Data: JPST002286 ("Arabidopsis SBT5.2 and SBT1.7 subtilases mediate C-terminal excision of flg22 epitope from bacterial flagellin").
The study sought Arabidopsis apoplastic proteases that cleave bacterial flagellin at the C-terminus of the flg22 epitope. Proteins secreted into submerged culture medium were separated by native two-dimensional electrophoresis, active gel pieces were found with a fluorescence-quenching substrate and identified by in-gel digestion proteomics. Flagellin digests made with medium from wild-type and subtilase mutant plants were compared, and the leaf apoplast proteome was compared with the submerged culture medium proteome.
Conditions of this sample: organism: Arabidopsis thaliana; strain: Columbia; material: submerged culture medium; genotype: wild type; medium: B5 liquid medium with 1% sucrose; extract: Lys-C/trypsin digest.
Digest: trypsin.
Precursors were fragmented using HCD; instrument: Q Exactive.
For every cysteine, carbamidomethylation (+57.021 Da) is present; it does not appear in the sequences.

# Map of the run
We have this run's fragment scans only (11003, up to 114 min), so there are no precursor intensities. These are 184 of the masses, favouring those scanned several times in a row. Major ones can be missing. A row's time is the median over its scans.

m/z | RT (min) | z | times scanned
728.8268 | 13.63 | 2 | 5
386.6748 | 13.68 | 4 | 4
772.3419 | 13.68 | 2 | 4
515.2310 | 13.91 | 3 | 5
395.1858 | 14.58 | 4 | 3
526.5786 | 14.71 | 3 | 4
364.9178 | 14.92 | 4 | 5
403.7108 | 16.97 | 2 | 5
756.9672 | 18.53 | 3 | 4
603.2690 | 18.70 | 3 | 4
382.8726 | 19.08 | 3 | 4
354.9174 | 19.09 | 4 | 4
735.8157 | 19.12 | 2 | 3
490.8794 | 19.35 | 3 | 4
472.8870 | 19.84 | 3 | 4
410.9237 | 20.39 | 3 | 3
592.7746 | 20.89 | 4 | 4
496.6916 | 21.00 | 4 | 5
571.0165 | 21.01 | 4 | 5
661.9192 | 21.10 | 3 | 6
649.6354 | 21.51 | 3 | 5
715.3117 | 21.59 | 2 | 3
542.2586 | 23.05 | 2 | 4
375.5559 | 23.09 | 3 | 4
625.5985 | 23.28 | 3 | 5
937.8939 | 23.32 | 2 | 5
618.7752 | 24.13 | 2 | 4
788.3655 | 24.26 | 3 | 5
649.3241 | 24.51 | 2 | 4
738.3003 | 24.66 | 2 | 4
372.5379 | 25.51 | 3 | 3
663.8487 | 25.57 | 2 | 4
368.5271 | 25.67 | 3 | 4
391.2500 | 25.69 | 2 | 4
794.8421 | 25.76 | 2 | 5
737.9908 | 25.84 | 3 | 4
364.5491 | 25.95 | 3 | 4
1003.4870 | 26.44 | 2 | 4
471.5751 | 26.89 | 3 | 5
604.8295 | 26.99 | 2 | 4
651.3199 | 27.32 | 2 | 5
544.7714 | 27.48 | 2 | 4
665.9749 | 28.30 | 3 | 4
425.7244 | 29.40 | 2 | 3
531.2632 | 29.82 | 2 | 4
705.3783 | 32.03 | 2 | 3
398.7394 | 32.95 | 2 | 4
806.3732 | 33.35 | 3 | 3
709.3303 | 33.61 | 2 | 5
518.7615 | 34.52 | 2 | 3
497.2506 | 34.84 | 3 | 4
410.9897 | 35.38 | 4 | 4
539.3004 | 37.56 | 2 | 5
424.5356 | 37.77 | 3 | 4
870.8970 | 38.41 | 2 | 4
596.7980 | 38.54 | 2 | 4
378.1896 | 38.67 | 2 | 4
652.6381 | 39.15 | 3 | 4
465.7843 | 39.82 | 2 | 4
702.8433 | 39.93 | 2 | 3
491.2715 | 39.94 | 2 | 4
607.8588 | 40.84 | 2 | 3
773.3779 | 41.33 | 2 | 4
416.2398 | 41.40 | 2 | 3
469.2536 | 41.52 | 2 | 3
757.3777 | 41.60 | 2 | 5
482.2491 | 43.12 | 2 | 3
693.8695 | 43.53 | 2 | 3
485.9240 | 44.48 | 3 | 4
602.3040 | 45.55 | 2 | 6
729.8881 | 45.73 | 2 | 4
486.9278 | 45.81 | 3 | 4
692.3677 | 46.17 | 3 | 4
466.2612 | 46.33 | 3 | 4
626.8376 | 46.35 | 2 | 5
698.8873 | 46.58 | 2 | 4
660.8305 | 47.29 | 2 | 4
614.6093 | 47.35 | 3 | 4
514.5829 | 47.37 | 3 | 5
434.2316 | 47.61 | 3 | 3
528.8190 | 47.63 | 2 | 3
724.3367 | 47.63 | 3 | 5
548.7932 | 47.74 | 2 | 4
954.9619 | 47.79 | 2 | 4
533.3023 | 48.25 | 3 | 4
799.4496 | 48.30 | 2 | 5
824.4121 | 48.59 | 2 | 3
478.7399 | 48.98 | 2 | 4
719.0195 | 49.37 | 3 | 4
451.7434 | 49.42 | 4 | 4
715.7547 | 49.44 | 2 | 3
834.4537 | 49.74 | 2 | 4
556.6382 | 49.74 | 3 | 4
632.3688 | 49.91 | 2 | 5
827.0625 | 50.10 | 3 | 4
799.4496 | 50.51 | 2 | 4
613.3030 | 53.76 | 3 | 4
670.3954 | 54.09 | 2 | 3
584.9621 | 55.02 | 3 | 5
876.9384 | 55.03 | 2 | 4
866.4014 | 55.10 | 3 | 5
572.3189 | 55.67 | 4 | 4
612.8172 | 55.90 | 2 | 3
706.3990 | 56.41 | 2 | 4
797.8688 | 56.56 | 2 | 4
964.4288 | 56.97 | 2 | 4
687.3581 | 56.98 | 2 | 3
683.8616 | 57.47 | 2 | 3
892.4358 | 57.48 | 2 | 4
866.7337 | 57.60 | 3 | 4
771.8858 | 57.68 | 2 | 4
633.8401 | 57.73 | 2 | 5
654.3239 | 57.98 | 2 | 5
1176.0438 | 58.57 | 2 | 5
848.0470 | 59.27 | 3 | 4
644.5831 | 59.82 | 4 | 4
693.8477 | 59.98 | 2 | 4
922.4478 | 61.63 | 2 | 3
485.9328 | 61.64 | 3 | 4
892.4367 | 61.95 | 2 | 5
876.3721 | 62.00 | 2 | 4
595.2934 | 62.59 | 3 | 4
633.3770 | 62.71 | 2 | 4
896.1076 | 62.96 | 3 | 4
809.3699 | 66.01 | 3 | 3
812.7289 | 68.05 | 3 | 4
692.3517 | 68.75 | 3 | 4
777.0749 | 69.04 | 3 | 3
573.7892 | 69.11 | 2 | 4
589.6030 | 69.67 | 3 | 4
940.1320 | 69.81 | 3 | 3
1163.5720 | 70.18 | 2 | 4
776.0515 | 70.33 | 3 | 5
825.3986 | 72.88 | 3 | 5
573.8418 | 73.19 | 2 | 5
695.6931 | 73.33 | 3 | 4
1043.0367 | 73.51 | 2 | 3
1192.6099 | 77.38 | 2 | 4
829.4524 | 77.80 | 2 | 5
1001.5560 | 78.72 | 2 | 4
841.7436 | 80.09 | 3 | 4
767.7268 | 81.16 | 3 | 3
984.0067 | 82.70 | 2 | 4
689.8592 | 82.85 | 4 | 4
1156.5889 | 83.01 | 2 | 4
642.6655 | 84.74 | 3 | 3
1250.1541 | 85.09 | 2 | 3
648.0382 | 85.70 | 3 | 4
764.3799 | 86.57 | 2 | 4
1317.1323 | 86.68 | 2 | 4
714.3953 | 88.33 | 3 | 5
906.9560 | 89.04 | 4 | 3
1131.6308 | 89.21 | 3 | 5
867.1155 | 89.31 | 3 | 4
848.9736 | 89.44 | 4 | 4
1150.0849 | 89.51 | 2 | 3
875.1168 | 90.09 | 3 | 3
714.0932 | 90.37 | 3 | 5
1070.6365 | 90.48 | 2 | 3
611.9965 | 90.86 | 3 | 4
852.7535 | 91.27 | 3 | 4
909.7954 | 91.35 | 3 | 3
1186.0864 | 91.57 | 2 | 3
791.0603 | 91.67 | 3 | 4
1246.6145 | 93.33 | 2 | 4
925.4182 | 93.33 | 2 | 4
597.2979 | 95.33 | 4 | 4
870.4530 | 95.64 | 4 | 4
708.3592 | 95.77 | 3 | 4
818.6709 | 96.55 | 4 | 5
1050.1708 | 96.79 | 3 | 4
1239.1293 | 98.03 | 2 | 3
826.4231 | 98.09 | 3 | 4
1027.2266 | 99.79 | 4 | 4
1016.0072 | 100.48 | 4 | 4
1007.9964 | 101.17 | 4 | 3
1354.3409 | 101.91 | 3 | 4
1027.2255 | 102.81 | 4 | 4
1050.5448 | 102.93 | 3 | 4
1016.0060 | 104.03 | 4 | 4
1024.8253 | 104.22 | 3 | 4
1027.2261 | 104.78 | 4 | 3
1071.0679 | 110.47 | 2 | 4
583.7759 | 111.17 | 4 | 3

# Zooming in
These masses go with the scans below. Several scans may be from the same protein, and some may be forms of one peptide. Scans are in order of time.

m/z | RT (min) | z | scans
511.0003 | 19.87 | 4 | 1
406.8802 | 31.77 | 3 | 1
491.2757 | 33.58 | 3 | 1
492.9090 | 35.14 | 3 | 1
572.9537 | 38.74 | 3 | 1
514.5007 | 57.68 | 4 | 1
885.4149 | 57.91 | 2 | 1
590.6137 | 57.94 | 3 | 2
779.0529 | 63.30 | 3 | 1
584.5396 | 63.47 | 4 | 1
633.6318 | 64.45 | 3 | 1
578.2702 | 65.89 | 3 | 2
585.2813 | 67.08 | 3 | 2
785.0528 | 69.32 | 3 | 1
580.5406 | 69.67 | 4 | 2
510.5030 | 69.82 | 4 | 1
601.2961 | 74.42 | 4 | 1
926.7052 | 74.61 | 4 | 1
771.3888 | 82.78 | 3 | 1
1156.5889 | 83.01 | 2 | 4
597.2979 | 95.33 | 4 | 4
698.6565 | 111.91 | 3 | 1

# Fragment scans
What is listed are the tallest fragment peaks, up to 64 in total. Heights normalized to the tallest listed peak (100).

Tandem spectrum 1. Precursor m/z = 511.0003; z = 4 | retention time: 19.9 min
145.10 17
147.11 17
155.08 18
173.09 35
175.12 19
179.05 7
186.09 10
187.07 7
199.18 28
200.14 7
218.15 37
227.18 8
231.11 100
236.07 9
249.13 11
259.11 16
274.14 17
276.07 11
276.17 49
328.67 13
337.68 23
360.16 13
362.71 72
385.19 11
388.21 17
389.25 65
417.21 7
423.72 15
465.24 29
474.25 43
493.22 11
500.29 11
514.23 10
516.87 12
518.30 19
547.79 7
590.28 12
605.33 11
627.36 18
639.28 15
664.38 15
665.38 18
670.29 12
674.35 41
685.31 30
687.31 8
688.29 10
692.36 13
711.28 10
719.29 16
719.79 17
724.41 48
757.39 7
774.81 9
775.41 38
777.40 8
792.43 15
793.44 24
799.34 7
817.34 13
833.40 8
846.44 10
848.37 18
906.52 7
Suggested sequence: INAHTVKDDVDDKEQDAK
ID confidence: 90%
Lower-ranked matches: n/a
Source protein: TSA1-like protein (NAI2, Q9LSB4, Arabidopsis thaliana)
Fragment assignments:
  147.11 y_1
  200.14 a_2
  218.15 y_2
  417.21 y_7++
  590.28 y_5
  639.28 y_11++
  833.40 y_7

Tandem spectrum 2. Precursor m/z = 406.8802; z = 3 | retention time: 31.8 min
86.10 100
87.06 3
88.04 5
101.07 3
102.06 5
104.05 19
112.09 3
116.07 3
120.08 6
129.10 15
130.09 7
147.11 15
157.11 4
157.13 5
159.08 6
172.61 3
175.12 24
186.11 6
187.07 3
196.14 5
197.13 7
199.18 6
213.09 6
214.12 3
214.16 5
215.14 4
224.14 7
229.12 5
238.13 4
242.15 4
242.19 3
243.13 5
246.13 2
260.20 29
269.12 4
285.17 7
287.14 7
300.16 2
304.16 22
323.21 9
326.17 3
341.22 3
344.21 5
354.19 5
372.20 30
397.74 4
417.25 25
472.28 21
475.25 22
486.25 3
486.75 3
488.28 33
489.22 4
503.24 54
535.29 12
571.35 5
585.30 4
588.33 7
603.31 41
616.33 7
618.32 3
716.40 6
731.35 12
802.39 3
Suggested sequence: RQSMLDAIER
ID confidence: 99%
Lower-ranked matches: n/a
Source protein: TSA1-like protein (NAI2, Q9LSB4, Arabidopsis thaliana)
Fragment assignments:
  86.10 Imm-L/I
  88.04 Imm-D
  101.07 Imm-Q
  102.06 Imm-E
  104.05 Imm-M
  112.09 Imm-R-NH3
  157.11 y_1-H2O
  159.08 DA-CO internal
  175.12 y_1
  187.07 DA internal
  215.14 IE-CO internal
  229.12 LD internal
  243.13 IE internal
  285.17 b_2
  287.14 y_2-NH3
  300.16 b_5-NH3++
  304.16 y_2
  344.21 a_3
  354.19 b_3-H2O
  372.20 b_3
  417.25 y_3
  475.25 a_4
  488.28 y_4
  503.24 b_4
  585.30 y_5-H2O
  588.33 a_5
  603.31 y_5
  616.33 b_5
  716.40 y_6
  731.35 b_6
  802.39 b_7

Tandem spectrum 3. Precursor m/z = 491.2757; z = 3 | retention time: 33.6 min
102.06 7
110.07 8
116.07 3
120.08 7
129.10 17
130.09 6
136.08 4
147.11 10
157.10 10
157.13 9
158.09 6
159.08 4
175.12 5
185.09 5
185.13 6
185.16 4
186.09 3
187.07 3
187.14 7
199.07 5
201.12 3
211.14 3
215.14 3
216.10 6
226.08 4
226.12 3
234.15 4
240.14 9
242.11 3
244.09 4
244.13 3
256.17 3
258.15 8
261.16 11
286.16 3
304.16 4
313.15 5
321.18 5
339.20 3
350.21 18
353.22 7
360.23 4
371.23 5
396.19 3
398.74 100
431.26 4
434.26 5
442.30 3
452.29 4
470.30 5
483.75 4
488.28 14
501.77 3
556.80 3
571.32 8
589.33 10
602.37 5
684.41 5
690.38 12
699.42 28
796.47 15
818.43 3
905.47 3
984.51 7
Suggested sequence: VGVTLPSGATTGAVNK
ID confidence: 99%
Lower-ranked matches: n/a
Source protein: Pilin (PSPTO_0927, Q888T9, Pseudomonas syringae)
Fragment assignments:
  129.10 a_2
  130.09 y_1-NH3
  147.11 y_1
  157.10 b_2
  216.10 SGA internal
  240.14 GVT-H2O internal
  242.11 PSG internal
  244.13 y_2-NH3
  256.17 b_3
  258.15 GVT internal
  261.16 y_2
  286.16 y_6-H2O++
  313.15 PSGA internal
  339.20 b_4-H2O
  360.23 y_3
  371.23 GVTL internal
  431.26 y_4
  442.30 a_5
  452.29 b_5-H2O
  470.30 b_5
  488.28 y_5
  501.77 y_11++
  571.32 y_6-H2O
  589.33 y_6
  690.38 y_7
  818.43 y_9
  905.47 y_10
  984.51 y_11-H2O

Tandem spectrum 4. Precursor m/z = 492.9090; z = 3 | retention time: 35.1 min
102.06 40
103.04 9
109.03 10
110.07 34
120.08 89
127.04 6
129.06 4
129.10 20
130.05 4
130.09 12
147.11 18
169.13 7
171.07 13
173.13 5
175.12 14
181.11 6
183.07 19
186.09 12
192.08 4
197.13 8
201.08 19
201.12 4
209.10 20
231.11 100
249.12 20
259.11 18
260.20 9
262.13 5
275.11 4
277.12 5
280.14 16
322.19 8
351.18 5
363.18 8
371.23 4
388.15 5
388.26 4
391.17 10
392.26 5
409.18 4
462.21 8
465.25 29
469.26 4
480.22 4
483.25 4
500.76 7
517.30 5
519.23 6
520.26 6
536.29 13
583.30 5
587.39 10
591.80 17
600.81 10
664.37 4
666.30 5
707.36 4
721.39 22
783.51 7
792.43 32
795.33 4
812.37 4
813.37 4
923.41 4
Suggested sequence: EFEAAHAGFEQLK
ID confidence: 99%
Lower-ranked matches: n/a
Source protein: TSA1-like protein (NAI2, Q9LSB4, Arabidopsis thaliana)
Fragment assignments:
  102.06 a_1
  110.07 Imm-H
  120.08 Imm-F
  129.10 y_1-H2O
  130.09 y_1-NH3
  147.11 y_1
  181.11 AH-CO internal
  209.10 AH internal
  249.12 a_2
  259.11 b_2-H2O
  260.20 y_2
  277.12 b_2
  280.14 AAH internal
  351.18 AAHA internal
  371.23 y_3-NH3
  388.15 b_3-H2O
  388.26 y_3
  409.18 EAAH internal
  465.25 y_8++
  500.76 y_9++
  517.30 y_4
  536.29 y_10++
  591.80 y_11-H2O++
  600.81 y_11++
  664.37 y_5
  721.39 y_6
  792.43 y_7

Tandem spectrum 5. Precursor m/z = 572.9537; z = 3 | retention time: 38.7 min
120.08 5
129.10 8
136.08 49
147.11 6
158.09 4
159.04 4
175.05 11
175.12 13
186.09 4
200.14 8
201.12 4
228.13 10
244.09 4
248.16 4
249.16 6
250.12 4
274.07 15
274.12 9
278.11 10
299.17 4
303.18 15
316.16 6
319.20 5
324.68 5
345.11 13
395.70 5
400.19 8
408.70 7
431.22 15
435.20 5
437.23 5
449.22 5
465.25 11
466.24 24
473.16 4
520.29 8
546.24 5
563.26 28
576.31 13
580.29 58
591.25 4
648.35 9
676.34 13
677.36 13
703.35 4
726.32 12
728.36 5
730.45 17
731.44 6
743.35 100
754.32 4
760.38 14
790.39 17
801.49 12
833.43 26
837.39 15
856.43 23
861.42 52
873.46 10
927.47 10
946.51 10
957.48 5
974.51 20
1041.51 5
Suggested sequence: YRDQLNALYNYGAR
ID confidence: 99%
Lower-ranked matches: n/a
Source protein: GDSL esterase/lipase At1g29660 (At1g29660, Q9C7N5, Arabidopsis thaliana)
Fragment assignments:
  136.08 Imm-Y
  158.09 y_1-NH3
  175.12 y_1
  186.09 NA internal
  200.14 LN-CO internal
  228.13 LN internal
  244.09 DQ internal
  250.12 YN-CO internal
  278.11 YN internal
  299.17 LNA internal
  303.18 y_3
  395.70 b_6++
  400.19 RDQ internal
  431.22 b_7++
  435.20 b_3
  449.22 y_4-NH3
  466.24 y_4
  546.24 b_4-NH3
  563.26 b_4
  580.29 y_5
  648.35 a_5
  676.34 b_5
  726.32 y_6-NH3
  743.35 y_6
  790.39 b_6
  833.43 a_7
  856.43 y_7
  861.42 b_7
  927.47 y_8
  946.51 a_8
  957.48 b_8-NH3
  974.51 b_8
  1041.51 y_9

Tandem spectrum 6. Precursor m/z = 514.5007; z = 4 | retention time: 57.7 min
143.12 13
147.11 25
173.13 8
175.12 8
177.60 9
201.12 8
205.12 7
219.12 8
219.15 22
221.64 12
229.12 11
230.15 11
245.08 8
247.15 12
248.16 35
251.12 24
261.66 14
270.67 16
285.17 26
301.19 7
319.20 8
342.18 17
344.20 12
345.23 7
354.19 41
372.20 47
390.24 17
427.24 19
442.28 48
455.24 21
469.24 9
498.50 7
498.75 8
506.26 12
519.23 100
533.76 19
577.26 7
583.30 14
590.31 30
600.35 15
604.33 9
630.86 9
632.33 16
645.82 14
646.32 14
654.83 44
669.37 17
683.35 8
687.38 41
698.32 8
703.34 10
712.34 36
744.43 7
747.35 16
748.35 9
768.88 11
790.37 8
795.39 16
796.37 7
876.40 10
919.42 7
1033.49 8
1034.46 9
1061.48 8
Suggested sequence: RQSM[Oxidation]LDEIERDFEAATK
ID confidence: 99%
Lower-ranked matches: n/a
Source protein: TSA1-like protein (NAI2, Q9LSB4, Arabidopsis thaliana)
Fragment assignments:
  147.11 y_1
  177.60 b_3-H2O++
  201.12 LD-CO internal
  229.12 LD internal
  230.15 y_2-H2O
  245.08 DE internal
  248.16 y_2
  251.12 b_4-H2O++
  285.17 b_2
  301.19 y_3-H2O
  319.20 y_3
  344.20 a_3
  354.19 b_3-H2O
  372.20 b_3
  390.24 y_4
  455.24 b_4-CH4SO
  469.24 y_8++
  498.50 precursor-CH4SO++++
  498.75 precursor-CH4SO++++ iso1
  519.23 b_4
  533.76 y_9++
  590.31 y_10++
  604.33 a_5
  632.33 b_5
  645.82 y_11-H2O++
  646.32 y_11-NH3++
  654.83 y_11++
  683.35 b_6-CH4SO
  703.34 y_12-H2O++
  712.34 y_12++
  747.35 b_6
  768.88 y_13++
  876.40 b_7
Apparently also in the isolation window: VFFDM[Oxidation]SLSGTPIGR (3+, m/z 514.93): y_1 175.12, b_2 247.15, y_3 345.23, y_4 442.28, y_6 600.35, y_7 687.38

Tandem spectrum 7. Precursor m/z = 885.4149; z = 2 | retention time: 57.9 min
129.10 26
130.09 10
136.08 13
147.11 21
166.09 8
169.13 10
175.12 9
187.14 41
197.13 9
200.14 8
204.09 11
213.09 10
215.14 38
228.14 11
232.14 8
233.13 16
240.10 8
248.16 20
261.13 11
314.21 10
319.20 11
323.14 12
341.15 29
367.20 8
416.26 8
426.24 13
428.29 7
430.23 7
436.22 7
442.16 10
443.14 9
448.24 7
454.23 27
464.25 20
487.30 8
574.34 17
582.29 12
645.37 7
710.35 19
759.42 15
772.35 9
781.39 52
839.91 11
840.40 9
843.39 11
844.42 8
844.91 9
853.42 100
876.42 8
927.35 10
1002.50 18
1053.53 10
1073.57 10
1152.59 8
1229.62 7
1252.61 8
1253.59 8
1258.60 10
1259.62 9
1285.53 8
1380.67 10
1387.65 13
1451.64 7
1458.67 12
Suggested sequence: M[Oxidation]LEEIEREFEEATK
ID confidence: 90%
Lower-ranked matches: n/a
Source protein: TSA1-like protein (NAI2, Q9LSB4, Arabidopsis thaliana)
Fragment assignments:
  129.10 y_1-H2O
  130.09 y_1-NH3
  147.11 y_1
  197.13 b_2-CH4SO
  233.13 a_2
  248.16 y_2
  261.13 b_2
  319.20 y_3
  430.23 y_4-H2O
  448.24 y_4
  853.42 precursor-CH4SO++
  876.42 precursor-H2O++
  1258.60 b_10-CH4SO
  1380.67 y_11
  1387.65 b_11-CH4SO
  1451.64 b_11
  1458.67 b_12-CH4SO

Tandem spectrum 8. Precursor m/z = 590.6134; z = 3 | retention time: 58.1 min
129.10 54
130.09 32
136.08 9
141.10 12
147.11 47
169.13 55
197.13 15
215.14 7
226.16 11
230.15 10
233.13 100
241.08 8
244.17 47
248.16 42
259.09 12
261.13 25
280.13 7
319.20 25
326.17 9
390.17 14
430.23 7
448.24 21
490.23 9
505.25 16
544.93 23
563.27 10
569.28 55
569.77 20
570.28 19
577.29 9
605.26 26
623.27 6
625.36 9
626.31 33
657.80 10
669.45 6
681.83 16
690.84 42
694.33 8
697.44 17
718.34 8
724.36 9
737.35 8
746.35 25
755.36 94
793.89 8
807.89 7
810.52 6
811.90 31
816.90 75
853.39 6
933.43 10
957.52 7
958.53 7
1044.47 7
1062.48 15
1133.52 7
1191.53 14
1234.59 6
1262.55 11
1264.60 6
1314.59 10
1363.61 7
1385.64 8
The same neutral mass as scan 7, in a different charge state and at about the same time. Recurring here: that scan's b_2, y_1, y_2, y_3 and y_4.
Suggested sequence: M[Oxidation]LEEIEREFEEATK
ID confidence: 99%
Lower-ranked matches: n/a
Source protein: TSA1-like protein (NAI2, Q9LSB4, Arabidopsis thaliana)
Fragment assignments:
  129.10 y_1-H2O
  130.09 y_1-NH3
  147.11 y_1
  197.13 b_2-CH4SO
  230.15 y_2-H2O
  233.13 a_2
  241.08 EE-H2O internal
  248.16 y_2
  259.09 EE internal
  261.13 b_2
  319.20 y_3
  326.17 b_3-CH4SO
  390.17 b_3
  430.23 y_4-H2O
  448.24 y_4
  505.25 y_8++
  569.28 precursor-CH4SO+++
  569.77 y_9++
  577.29 y_5
  626.31 y_10++
  681.83 y_11-H2O++
  690.84 y_11++
  724.36 y_6
  746.35 y_12-H2O++
  755.36 y_12++
  811.90 y_13++
  853.39 y_7
  1234.59 y_10-NH3

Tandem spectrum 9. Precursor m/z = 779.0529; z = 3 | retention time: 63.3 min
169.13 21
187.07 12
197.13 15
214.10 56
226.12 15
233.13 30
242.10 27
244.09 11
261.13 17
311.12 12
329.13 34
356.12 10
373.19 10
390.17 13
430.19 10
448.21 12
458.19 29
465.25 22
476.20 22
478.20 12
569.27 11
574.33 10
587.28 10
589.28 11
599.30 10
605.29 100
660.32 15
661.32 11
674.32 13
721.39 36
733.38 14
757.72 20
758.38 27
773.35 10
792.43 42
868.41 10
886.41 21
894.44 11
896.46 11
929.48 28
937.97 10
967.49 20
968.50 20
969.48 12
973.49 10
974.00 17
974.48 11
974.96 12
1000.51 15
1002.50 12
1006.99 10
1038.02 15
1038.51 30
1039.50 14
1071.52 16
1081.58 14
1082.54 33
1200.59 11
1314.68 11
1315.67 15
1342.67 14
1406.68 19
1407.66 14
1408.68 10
Against scan 4, the neutral mass is about 858.43 Da heavier. Shared peaks include that scan's y_6, y_7 and y_8++.
Suggested sequence: M[Oxidation]LEAIEREFEAAHAGFEQLK
ID confidence: 90%
Lower-ranked matches: n/a
Source protein: TSA1-like protein (NAI2, Q9LSB4, Arabidopsis thaliana)
Fragment assignments:
  197.13 b_2-CH4SO
  233.13 a_2
  261.13 b_2
  390.17 b_3
  465.25 y_8++
  721.39 y_6
  757.72 precursor-CH4SO+++
  792.43 y_7
  929.48 y_8
  937.97 y_16++
  973.49 y_17++
  1000.51 y_9
  1038.02 y_18++
  1038.51 y_18++ iso1
  1200.59 y_11
  1342.67 b_12-CH4SO
  1406.68 b_12

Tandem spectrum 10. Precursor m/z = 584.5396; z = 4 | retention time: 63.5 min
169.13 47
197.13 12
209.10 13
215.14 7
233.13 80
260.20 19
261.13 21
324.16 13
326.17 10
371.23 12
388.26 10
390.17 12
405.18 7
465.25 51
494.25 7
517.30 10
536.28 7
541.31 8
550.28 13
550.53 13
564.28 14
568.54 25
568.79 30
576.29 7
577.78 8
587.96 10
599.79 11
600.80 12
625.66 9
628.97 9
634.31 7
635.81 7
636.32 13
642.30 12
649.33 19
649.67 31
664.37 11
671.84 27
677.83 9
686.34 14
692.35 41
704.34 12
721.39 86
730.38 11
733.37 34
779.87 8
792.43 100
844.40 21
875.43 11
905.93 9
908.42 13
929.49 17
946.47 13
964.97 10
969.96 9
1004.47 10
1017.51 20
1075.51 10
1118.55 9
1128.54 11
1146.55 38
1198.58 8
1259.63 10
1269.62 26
The same neutral mass as scan 9, at another charge and at about the same time. Shared peaks include scan 9's b_2, b_3, y_6, y_7, y_8 and y_8++.
Suggested sequence: M[Oxidation]LEAIEREFEAAHAGFEQLK
ID confidence: 99%
Lower-ranked matches: n/a
Source protein: TSA1-like protein (NAI2, Q9LSB4, Arabidopsis thaliana)
Fragment assignments:
  197.13 b_2-CH4SO
  209.10 AH internal
  233.13 a_2
  260.20 y_2
  261.13 b_2
  326.17 b_3-CH4SO
  371.23 y_3-NH3
  388.26 y_3
  390.17 b_3
  405.18 FEQ internal
  465.25 y_8++
  517.30 y_4
  536.28 y_10++
  568.54 precursor-CH4SO++++
  568.79 precursor-CH4SO++++ iso1
  587.96 y_15+++
  600.80 y_11++
  625.66 y_16+++
  649.33 y_17+++
  649.67 y_17+++ iso1
  664.37 y_5
  692.35 y_18+++
  721.39 y_6
  792.43 y_7
  929.49 y_8

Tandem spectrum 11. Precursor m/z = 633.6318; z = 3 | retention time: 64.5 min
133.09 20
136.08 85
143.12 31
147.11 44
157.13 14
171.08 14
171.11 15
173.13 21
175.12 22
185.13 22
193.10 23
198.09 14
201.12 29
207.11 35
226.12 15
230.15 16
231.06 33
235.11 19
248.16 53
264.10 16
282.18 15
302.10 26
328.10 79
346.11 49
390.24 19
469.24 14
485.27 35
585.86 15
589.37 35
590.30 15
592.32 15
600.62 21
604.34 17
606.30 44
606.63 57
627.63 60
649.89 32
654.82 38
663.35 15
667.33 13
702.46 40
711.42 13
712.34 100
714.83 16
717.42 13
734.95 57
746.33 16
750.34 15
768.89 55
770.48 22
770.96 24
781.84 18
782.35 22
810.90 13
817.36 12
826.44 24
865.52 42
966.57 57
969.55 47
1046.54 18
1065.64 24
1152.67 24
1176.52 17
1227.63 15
Relative to scan 6, this peptide measures about 156.10 Da lighter. Recurring here: that scan's y_1, y_2, y_4, y_8++, y_10++, y_11++, y_12++ and y_13++.
Suggested sequence: QSM[Oxidation]LDEIERDFEAATK
ID confidence: 99%
Lower-ranked matches: n/a
Source protein: TSA1-like protein (NAI2, Q9LSB4, Arabidopsis thaliana)
Fragment assignments:
  147.11 y_1
  198.09 b_2-H2O
  230.15 y_2-H2O
  248.16 y_2
  346.11 b_3-NH3
  390.24 y_4
  469.24 y_8++
  590.30 y_10++
  627.63 precursor-H2O+++
  654.82 y_11++
  712.34 y_12++
  746.33 b_12-H2O++
  768.89 y_13++
  781.84 b_13-H2O++
  782.35 b_13-NH3++
  817.36 b_14-H2O++

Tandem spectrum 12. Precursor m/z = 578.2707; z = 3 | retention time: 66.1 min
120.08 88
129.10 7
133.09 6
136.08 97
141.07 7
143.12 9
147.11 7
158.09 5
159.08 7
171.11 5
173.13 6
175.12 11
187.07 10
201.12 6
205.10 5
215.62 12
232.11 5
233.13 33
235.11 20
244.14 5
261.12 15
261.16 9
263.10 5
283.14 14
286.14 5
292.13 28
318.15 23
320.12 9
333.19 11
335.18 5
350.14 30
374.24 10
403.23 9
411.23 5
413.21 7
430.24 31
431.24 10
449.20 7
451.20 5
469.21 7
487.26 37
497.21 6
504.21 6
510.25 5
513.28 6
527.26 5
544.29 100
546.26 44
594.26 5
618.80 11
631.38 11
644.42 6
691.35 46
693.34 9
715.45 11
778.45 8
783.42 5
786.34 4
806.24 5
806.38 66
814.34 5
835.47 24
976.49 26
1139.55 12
Suggested sequence: ADYFPYGIDFGGPTGR
ID confidence: 99%
Lower-ranked matches: n/a
Source protein: GDSL esterase/lipase At1g29660 (At1g29660, Q9C7N5, Arabidopsis thaliana)
Fragment assignments:
  120.08 Imm-F
  136.08 Imm-Y
  143.12 GI-CO internal
  158.09 y_1-NH3
  159.08 a_2
  171.11 GI internal
  175.12 y_1
  187.07 b_2
  205.10 FG internal
  215.62 y_4++
  233.13 PY-CO internal
  235.11 DF-CO internal
  244.14 y_5++
  261.12 PY internal
  263.10 DF internal
  286.14 GID internal
  318.15 PYG internal
  320.12 DFG internal
  333.19 y_3
  350.14 b_3
  413.21 y_4-NH3
  430.24 y_4
  449.20 YGID internal
  469.21 a_4
  487.26 y_5
  497.21 b_4
  527.26 y_6-NH3
  544.29 y_6
  546.26 PYGID internal
  594.26 b_5
  618.80 y_12++
  691.35 y_7
  806.38 y_8
  814.34 b_7
  976.49 y_10
  1139.55 y_11

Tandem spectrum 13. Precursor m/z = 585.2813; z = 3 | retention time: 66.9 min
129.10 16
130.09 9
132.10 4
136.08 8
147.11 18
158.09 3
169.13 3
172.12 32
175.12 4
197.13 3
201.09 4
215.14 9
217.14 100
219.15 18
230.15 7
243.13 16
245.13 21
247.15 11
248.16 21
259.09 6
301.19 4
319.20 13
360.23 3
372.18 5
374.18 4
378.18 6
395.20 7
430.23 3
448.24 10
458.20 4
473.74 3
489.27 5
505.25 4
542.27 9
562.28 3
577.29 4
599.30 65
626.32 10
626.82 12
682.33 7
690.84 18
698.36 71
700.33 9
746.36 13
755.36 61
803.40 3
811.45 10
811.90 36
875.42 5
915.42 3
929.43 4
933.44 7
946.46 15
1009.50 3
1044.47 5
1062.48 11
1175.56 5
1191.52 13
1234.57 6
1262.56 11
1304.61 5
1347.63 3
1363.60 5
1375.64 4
Against scan 7, this peptide measures about 15.99 Da lighter. Shared peaks include scan 7's y_1, y_2, y_3 and y_4. Shifted by that mass: that scan's b_2 to 245.13.
Suggested sequence: MLEEIEREFEEATK
ID confidence: 99%
Lower-ranked matches: n/a
Source protein: TSA1-like protein (NAI2, Q9LSB4, Arabidopsis thaliana)
Fragment assignments:
  129.10 y_1-H2O
  130.09 y_1-NH3
  147.11 y_1
  201.09 EA internal
  215.14 LE-CO internal
  217.14 a_2
  230.15 y_2-H2O
  243.13 LE internal
  245.13 b_2
  248.16 y_2
  259.09 EE internal
  301.19 y_3-H2O
  319.20 y_3
  372.18 LEE internal
  374.18 b_3
  430.23 y_4-H2O
  448.24 y_4
  505.25 y_8++
  577.29 y_5
  626.32 y_10++
  626.82 y_10++ iso1
  690.84 y_11++
  746.36 y_12-H2O++
  755.36 y_12++
  811.90 y_13++
  1009.50 y_8

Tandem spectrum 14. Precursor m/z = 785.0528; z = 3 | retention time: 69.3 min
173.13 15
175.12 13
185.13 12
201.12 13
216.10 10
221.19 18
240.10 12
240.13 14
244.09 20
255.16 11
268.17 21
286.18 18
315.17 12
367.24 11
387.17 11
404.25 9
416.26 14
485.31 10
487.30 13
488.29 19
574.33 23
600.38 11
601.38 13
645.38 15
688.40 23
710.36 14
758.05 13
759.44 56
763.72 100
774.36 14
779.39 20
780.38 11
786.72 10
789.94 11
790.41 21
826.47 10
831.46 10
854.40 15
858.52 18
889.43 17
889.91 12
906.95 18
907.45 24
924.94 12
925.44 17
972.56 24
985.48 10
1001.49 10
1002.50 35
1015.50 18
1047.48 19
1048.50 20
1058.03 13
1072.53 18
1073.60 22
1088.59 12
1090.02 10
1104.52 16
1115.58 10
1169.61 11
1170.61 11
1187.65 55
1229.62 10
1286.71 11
Suggested sequence: RQNM[Oxidation]LDEIEREFEAATSGLK
ID confidence: 60%
Lower-ranked matches: n/a
Source protein: TSA1-like protein (NAI2, Q9LSB4, Arabidopsis thaliana), if the peptide is right
Fragment assignments:
  404.25 y_4
  710.36 b_6-CH4SO
  763.72 precursor-CH4SO+++
  774.36 b_6
  779.39 precursor-NH3+++
  780.38 b_12-H2O++
  790.41 y_14++
  924.94 b_15++
  925.44 b_15++ iso1
  1047.48 b_18++
  1090.02 y_19-H2O++

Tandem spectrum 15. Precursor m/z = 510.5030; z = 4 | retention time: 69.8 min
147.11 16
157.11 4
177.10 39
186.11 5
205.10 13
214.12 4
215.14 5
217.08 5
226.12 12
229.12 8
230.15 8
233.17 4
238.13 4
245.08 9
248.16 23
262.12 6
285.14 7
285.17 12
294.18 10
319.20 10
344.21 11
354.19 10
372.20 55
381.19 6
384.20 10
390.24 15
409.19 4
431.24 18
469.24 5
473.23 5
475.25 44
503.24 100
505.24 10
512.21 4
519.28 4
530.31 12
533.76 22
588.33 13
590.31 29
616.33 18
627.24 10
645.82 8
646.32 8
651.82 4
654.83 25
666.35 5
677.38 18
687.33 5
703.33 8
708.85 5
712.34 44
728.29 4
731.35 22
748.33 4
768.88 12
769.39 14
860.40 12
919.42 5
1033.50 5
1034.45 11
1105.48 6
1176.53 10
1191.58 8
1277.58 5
Against scan 6, this peptide measures about 15.99 Da lighter. Recurring here: scan 6's y_3, y_4, y_8++, y_9++, y_10++, y_11++, y_12++ and y_13++. Shifted by that mass: that scan's b_4 to 503.24, b_5 to 616.33, b_6 to 731.35, b_7 to 860.40.
Suggested sequence: RQSMLDEIERDFEAATK
ID confidence: 99%
Lower-ranked matches: n/a
Source protein: TSA1-like protein (NAI2, Q9LSB4, Arabidopsis thaliana)
Fragment assignments:
  147.11 y_1
  217.08 DE-CO internal
  229.12 LD internal
  230.15 y_2-H2O
  245.08 DE internal
  248.16 y_2
  285.17 b_2
  319.20 y_3
  344.21 a_3
  354.19 b_3-H2O
  372.20 b_3
  390.24 y_4
  469.24 y_8++
  475.25 a_4
  503.24 b_4
  519.28 y_5
  533.76 y_9++
  588.33 a_5
  590.31 y_10++
  616.33 b_5
  645.82 y_11-H2O++
  646.32 y_11-NH3++
  654.83 y_11++
  666.35 y_6
  687.33 b_11++
  703.33 y_12-H2O++
  712.34 y_12++
  731.35 b_6
  768.88 y_13++
  769.39 y_13++ iso1
  860.40 b_7

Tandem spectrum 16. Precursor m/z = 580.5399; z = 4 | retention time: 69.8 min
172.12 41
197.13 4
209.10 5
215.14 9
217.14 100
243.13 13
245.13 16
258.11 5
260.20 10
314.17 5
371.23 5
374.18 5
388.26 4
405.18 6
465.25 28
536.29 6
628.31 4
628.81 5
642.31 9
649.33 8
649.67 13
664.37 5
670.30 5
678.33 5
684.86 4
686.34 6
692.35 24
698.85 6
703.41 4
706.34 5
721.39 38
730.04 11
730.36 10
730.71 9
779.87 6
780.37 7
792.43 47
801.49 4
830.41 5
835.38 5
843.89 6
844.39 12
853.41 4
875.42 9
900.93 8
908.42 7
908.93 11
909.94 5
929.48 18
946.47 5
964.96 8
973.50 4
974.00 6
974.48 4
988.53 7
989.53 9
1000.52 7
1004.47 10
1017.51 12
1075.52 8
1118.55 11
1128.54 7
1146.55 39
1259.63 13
Against scan 10, this peptide measures about 16.00 Da lighter. The peaks in common include that scan's y_5, y_6, y_7, y_8, y_8++, y_10++, y_17+++ and y_18+++. Moved by the same mass: scan 10's b_2 to 245.13, b_3 to 374.18.
Suggested sequence: MLEAIEREFEAAHAGFEQLK
ID confidence: 99%
Lower-ranked matches: n/a
Source protein: TSA1-like protein (NAI2, Q9LSB4, Arabidopsis thaliana)
Fragment assignments:
  209.10 AH internal
  215.14 LE-CO internal
  217.14 a_2
  243.13 LE internal
  245.13 b_2
  258.11 EQ internal
  260.20 y_2
  314.17 LEA internal
  371.23 y_3-NH3
  374.18 b_3
  388.26 y_3
  405.18 FEQ internal
  465.25 y_8++
  536.29 y_10++
  649.33 y_17+++
  649.67 y_17+++ iso1
  664.37 y_5
  692.35 y_18+++
  721.39 y_6
  730.04 y_19+++
  792.43 y_7
  929.48 y_8
  973.50 y_17++
  974.00 y_17++ iso1
  1000.52 y_9

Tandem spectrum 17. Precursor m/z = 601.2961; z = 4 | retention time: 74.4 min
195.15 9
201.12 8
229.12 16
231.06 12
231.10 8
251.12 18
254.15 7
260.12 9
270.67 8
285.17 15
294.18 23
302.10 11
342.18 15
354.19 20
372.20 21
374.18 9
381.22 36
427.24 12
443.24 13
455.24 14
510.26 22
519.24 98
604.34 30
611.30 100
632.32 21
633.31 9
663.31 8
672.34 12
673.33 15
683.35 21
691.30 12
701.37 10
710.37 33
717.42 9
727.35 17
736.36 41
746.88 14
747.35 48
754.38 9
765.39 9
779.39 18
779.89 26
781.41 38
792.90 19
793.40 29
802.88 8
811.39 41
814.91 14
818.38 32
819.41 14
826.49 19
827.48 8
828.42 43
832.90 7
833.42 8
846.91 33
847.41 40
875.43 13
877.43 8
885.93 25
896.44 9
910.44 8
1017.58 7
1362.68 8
Suggested sequence: RQSM[Oxidation]LDAIEREFEAVTESFK
ID confidence: 99%
Lower-ranked matches: n/a
Source protein: TSA1-like protein (NAI2, Q9LSB4, Arabidopsis thaliana)
Fragment assignments:
  201.12 VT internal
  229.12 LD internal
  231.10 TE internal
  251.12 b_4-H2O++
  260.12 b_4++
  285.17 b_2
  294.18 y_2
  354.19 b_3-H2O
  372.20 b_3
  374.18 b_6++
  381.22 y_3
  455.24 b_4-CH4SO
  510.26 y_4
  519.24 b_4
  611.30 y_5
  632.32 b_5
  673.33 b_11++
  683.35 b_6-CH4SO
  710.37 y_6
  727.35 y_12-H2O++
  736.36 y_12++
  747.35 b_6
  754.38 b_7-CH4SO
  781.41 y_7
  792.90 y_13++
  793.40 y_13++ iso1
  802.88 b_13-NH3++
  811.39 b_13++
  818.38 b_7
  819.41 y_14-H2O++
  828.42 y_14++
  846.91 b_14++
  847.41 b_14++ iso1
  885.93 y_15++
  896.44 b_15++

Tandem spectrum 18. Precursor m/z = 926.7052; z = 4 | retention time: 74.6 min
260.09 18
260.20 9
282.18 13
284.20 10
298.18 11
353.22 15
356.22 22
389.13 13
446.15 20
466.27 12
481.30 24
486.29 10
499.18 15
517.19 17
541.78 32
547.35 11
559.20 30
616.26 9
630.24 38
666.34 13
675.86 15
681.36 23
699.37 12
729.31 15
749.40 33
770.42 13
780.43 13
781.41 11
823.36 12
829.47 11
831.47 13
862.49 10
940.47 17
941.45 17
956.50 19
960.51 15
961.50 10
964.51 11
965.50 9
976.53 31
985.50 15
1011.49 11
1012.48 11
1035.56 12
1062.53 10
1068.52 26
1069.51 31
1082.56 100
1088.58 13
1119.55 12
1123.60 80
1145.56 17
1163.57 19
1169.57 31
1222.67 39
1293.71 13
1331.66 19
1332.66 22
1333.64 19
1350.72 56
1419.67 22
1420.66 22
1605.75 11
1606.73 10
Suggested sequence: GILTTDTCSLTPAIAAAGSPVTWSYTGACVTNGYVK
ID confidence: 90%
Lower-ranked matches: n/a
Source protein: Pilin (PSPTO_0927, Q888T9, Pseudomonas syringae)
Fragment assignments:
  284.20 b_3
  466.27 y_4
  486.29 b_5
  681.36 y_6
  780.43 y_7
  940.47 y_8
  1011.49 y_9
  1062.53 b_10
  1068.52 y_10
  1145.56 b_11-H2O
  1163.57 b_11
  1169.57 y_11
  1331.66 b_13
  1332.66 b_13 iso1
  1419.67 y_13
  1605.75 y_14

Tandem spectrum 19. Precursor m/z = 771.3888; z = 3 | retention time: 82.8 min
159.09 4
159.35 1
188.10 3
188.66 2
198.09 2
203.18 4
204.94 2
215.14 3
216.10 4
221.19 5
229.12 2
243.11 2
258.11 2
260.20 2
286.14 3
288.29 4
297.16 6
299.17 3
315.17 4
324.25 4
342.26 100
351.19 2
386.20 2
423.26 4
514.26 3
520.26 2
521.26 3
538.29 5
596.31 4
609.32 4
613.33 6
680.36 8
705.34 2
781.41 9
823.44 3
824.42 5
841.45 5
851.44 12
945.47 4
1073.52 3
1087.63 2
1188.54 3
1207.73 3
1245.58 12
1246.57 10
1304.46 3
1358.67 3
Suggested sequence: NTVAQVVEILGDEYTAADYLK
ID confidence: 90%
Lower-ranked matches: n/a
Source protein: GDSL esterase/lipase At1g29660 (At1g29660, Q9C7N5, Arabidopsis thaliana)
Fragment assignments:
  188.10 a_2
  198.09 b_2-H2O
  216.10 b_2
  260.20 y_2
  286.14 LGD internal
  297.16 b_3-H2O
  299.17 VAQ internal
  315.17 b_3
  386.20 b_4
  423.26 y_3
  514.26 b_5
  521.26 y_4-NH3
  538.29 y_4
  596.31 b_6-NH3
  609.32 y_5
  613.33 b_6
  680.36 y_6
  781.41 y_7
  823.44 b_8-H2O
  824.42 b_8-NH3
  841.45 b_8
  1073.52 y_9
  1188.54 y_10
  1245.58 y_11
  1358.67 y_12

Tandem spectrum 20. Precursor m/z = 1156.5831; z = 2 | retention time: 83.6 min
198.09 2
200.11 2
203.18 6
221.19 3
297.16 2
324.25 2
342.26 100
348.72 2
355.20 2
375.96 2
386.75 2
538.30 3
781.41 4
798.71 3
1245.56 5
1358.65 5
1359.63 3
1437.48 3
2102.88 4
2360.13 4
The same neutral mass as scan 19, in a different charge state. The peaks in common include scan 19's y_4, y_7, y_11 and y_12.
Suggested sequence: NTVAQVVEILGDEYTAADYLK
ID confidence: 60%
Lower-ranked matches: n/a
Source protein: GDSL esterase/lipase At1g29660 (At1g29660, Q9C7N5, Arabidopsis thaliana), if the peptide is right
Fragment assignments:
  198.09 b_2-H2O
  297.16 b_3-H2O
  538.30 y_4
  781.41 y_7
  1245.56 y_11
  1358.65 y_12

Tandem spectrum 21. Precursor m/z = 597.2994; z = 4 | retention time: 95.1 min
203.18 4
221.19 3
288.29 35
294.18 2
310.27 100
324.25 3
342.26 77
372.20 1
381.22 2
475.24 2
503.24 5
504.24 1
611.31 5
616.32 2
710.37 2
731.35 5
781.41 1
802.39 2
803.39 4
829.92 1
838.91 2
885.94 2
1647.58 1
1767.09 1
Against scan 17, this peptide measures about 15.99 Da lighter. Shared peaks include that scan's b_3, y_2, y_3, y_5, y_6, y_7 and y_15++. Shifted by that mass, divided by the ion's charge: scan 17's b_4 to 503.24, b_5 to 616.32, b_6 to 731.35, b_7 to 802.39, b_13++ to 803.39.
Suggested sequence: RQSMLDAIEREFEAVTESFK
ID confidence: 90%
Lower-ranked matches: n/a
Source protein: TSA1-like protein (NAI2, Q9LSB4, Arabidopsis thaliana)
Fragment assignments:
  294.18 y_2
  372.20 b_3
  381.22 y_3
  475.24 a_4
  503.24 b_4
  611.31 y_5
  616.32 b_5
  710.37 y_6
  731.35 b_6
  781.41 y_7
  802.39 b_7
  803.39 b_13++
  838.91 b_14++
  885.94 y_15++

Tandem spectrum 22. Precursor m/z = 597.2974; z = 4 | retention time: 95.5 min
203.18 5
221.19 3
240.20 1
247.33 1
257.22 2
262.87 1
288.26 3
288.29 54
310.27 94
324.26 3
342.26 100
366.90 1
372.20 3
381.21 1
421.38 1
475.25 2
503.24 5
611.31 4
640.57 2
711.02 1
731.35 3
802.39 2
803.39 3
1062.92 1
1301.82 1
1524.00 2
Same precursor as scan 21 and at about the same time. The peaks in common include that scan's b_3, b_4, b_6, b_7, b_13++, y_3 and y_5.
Suggested sequence: RQSMLDAIEREFEAVTESFK
ID confidence: 90%
Lower-ranked matches: n/a
Source protein: TSA1-like protein (NAI2, Q9LSB4, Arabidopsis thaliana)
Fragment assignments:
  372.20 b_3
  381.21 y_3
  475.25 a_4
  503.24 b_4
  611.31 y_5
  731.35 b_6
  802.39 b_7
  803.39 b_13++

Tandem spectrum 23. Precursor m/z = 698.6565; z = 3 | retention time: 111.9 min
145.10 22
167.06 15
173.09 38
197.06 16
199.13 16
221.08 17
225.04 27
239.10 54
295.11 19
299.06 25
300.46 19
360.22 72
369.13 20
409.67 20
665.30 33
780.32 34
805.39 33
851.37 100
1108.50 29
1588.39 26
Suggested sequence: TAVGVCAAQQGTVADCDTAAK
ID confidence: 90%
Lower-ranked matches: n/a
Source protein: Pilin (PSPTO_0927, Q888T9, Pseudomonas syringae)
Fragment assignments:
  145.10 y_3++
  173.09 b_2
  665.30 y_6
  780.32 y_7
  851.37 y_8
  1108.50 y_11

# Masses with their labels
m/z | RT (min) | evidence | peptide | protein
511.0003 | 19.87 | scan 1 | INAHTVKDDVDDKEQDAK | NAI2
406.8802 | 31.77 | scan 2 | RQSMLDAIER | NAI2
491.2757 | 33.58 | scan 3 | VGVTLPSGATTGAVNK | Pilin (Q888T9)
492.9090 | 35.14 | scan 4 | EFEAAHAGFEQLK | NAI2
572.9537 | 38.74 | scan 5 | YRDQLNALYNYGAR | At1g29660
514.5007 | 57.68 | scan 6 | RQSM[Oxidation]LDEIERDFEAATK | NAI2
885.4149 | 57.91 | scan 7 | M[Oxidation]LEEIEREFEEATK | NAI2
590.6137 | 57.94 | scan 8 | M[Oxidation]LEEIEREFEEATK | NAI2
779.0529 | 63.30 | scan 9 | M[Oxidation]LEAIEREFEAAHAGFEQLK | NAI2
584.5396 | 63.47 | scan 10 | M[Oxidation]LEAIEREFEAAHAGFEQLK | NAI2
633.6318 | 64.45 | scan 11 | QSM[Oxidation]LDEIERDFEAATK | NAI2
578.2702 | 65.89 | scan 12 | ADYFPYGIDFGGPTGR | At1g29660
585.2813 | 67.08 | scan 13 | MLEEIEREFEEATK | NAI2
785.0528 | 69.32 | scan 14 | RQNM[Oxidation]LDEIEREFEAATSGLK (uncertain) | NAI2, if the peptide is right
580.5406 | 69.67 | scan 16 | MLEAIEREFEAAHAGFEQLK | NAI2
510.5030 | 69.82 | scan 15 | RQSMLDEIERDFEAATK | NAI2
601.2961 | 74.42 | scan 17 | RQSM[Oxidation]LDAIEREFEAVTESFK | NAI2
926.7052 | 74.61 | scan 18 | GILTTDTCSLTPAIAAAGSPVTWSYTGACVTNGYVK | Pilin (Q888T9)
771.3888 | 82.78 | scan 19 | NTVAQVVEILGDEYTAADYLK | At1g29660
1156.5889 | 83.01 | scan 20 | NTVAQVVEILGDEYTAADYLK (uncertain) | At1g29660, if the peptide is right
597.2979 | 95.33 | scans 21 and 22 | RQSMLDAIEREFEAVTESFK | NAI2
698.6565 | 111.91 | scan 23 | TAVGVCAAQQGTVADCDTAAK | Pilin (Q888T9)

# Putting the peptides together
- Scans 1, 2, 4, 6, 7, 8, 9, 10, 11, 13, 15, 16, 17, 21 and 22: 8 peptides of TSA1-like protein (NAI2, Q9LSB4, Arabidopsis thaliana). These scans cover residues 151-170, 186-202, 227-240 and 284-321 of its 772 residues. Scan 14 may belong here too.
- Scans 3, 18 and 23: 3 peptides of Pilin (PSPTO_0927, Q888T9, Pseudomonas syringae). These scans cover residues 51-87 and 106-141 of its 142 residues.
- Scans 5, 12 and 19: 3 peptides of GDSL esterase/lipase At1g29660 (At1g29660, Q9C7N5, Arabidopsis thaliana). These scans cover residues 55-70, 138-158 and 200-213 of its 364 residues. Scan 20 may belong here too.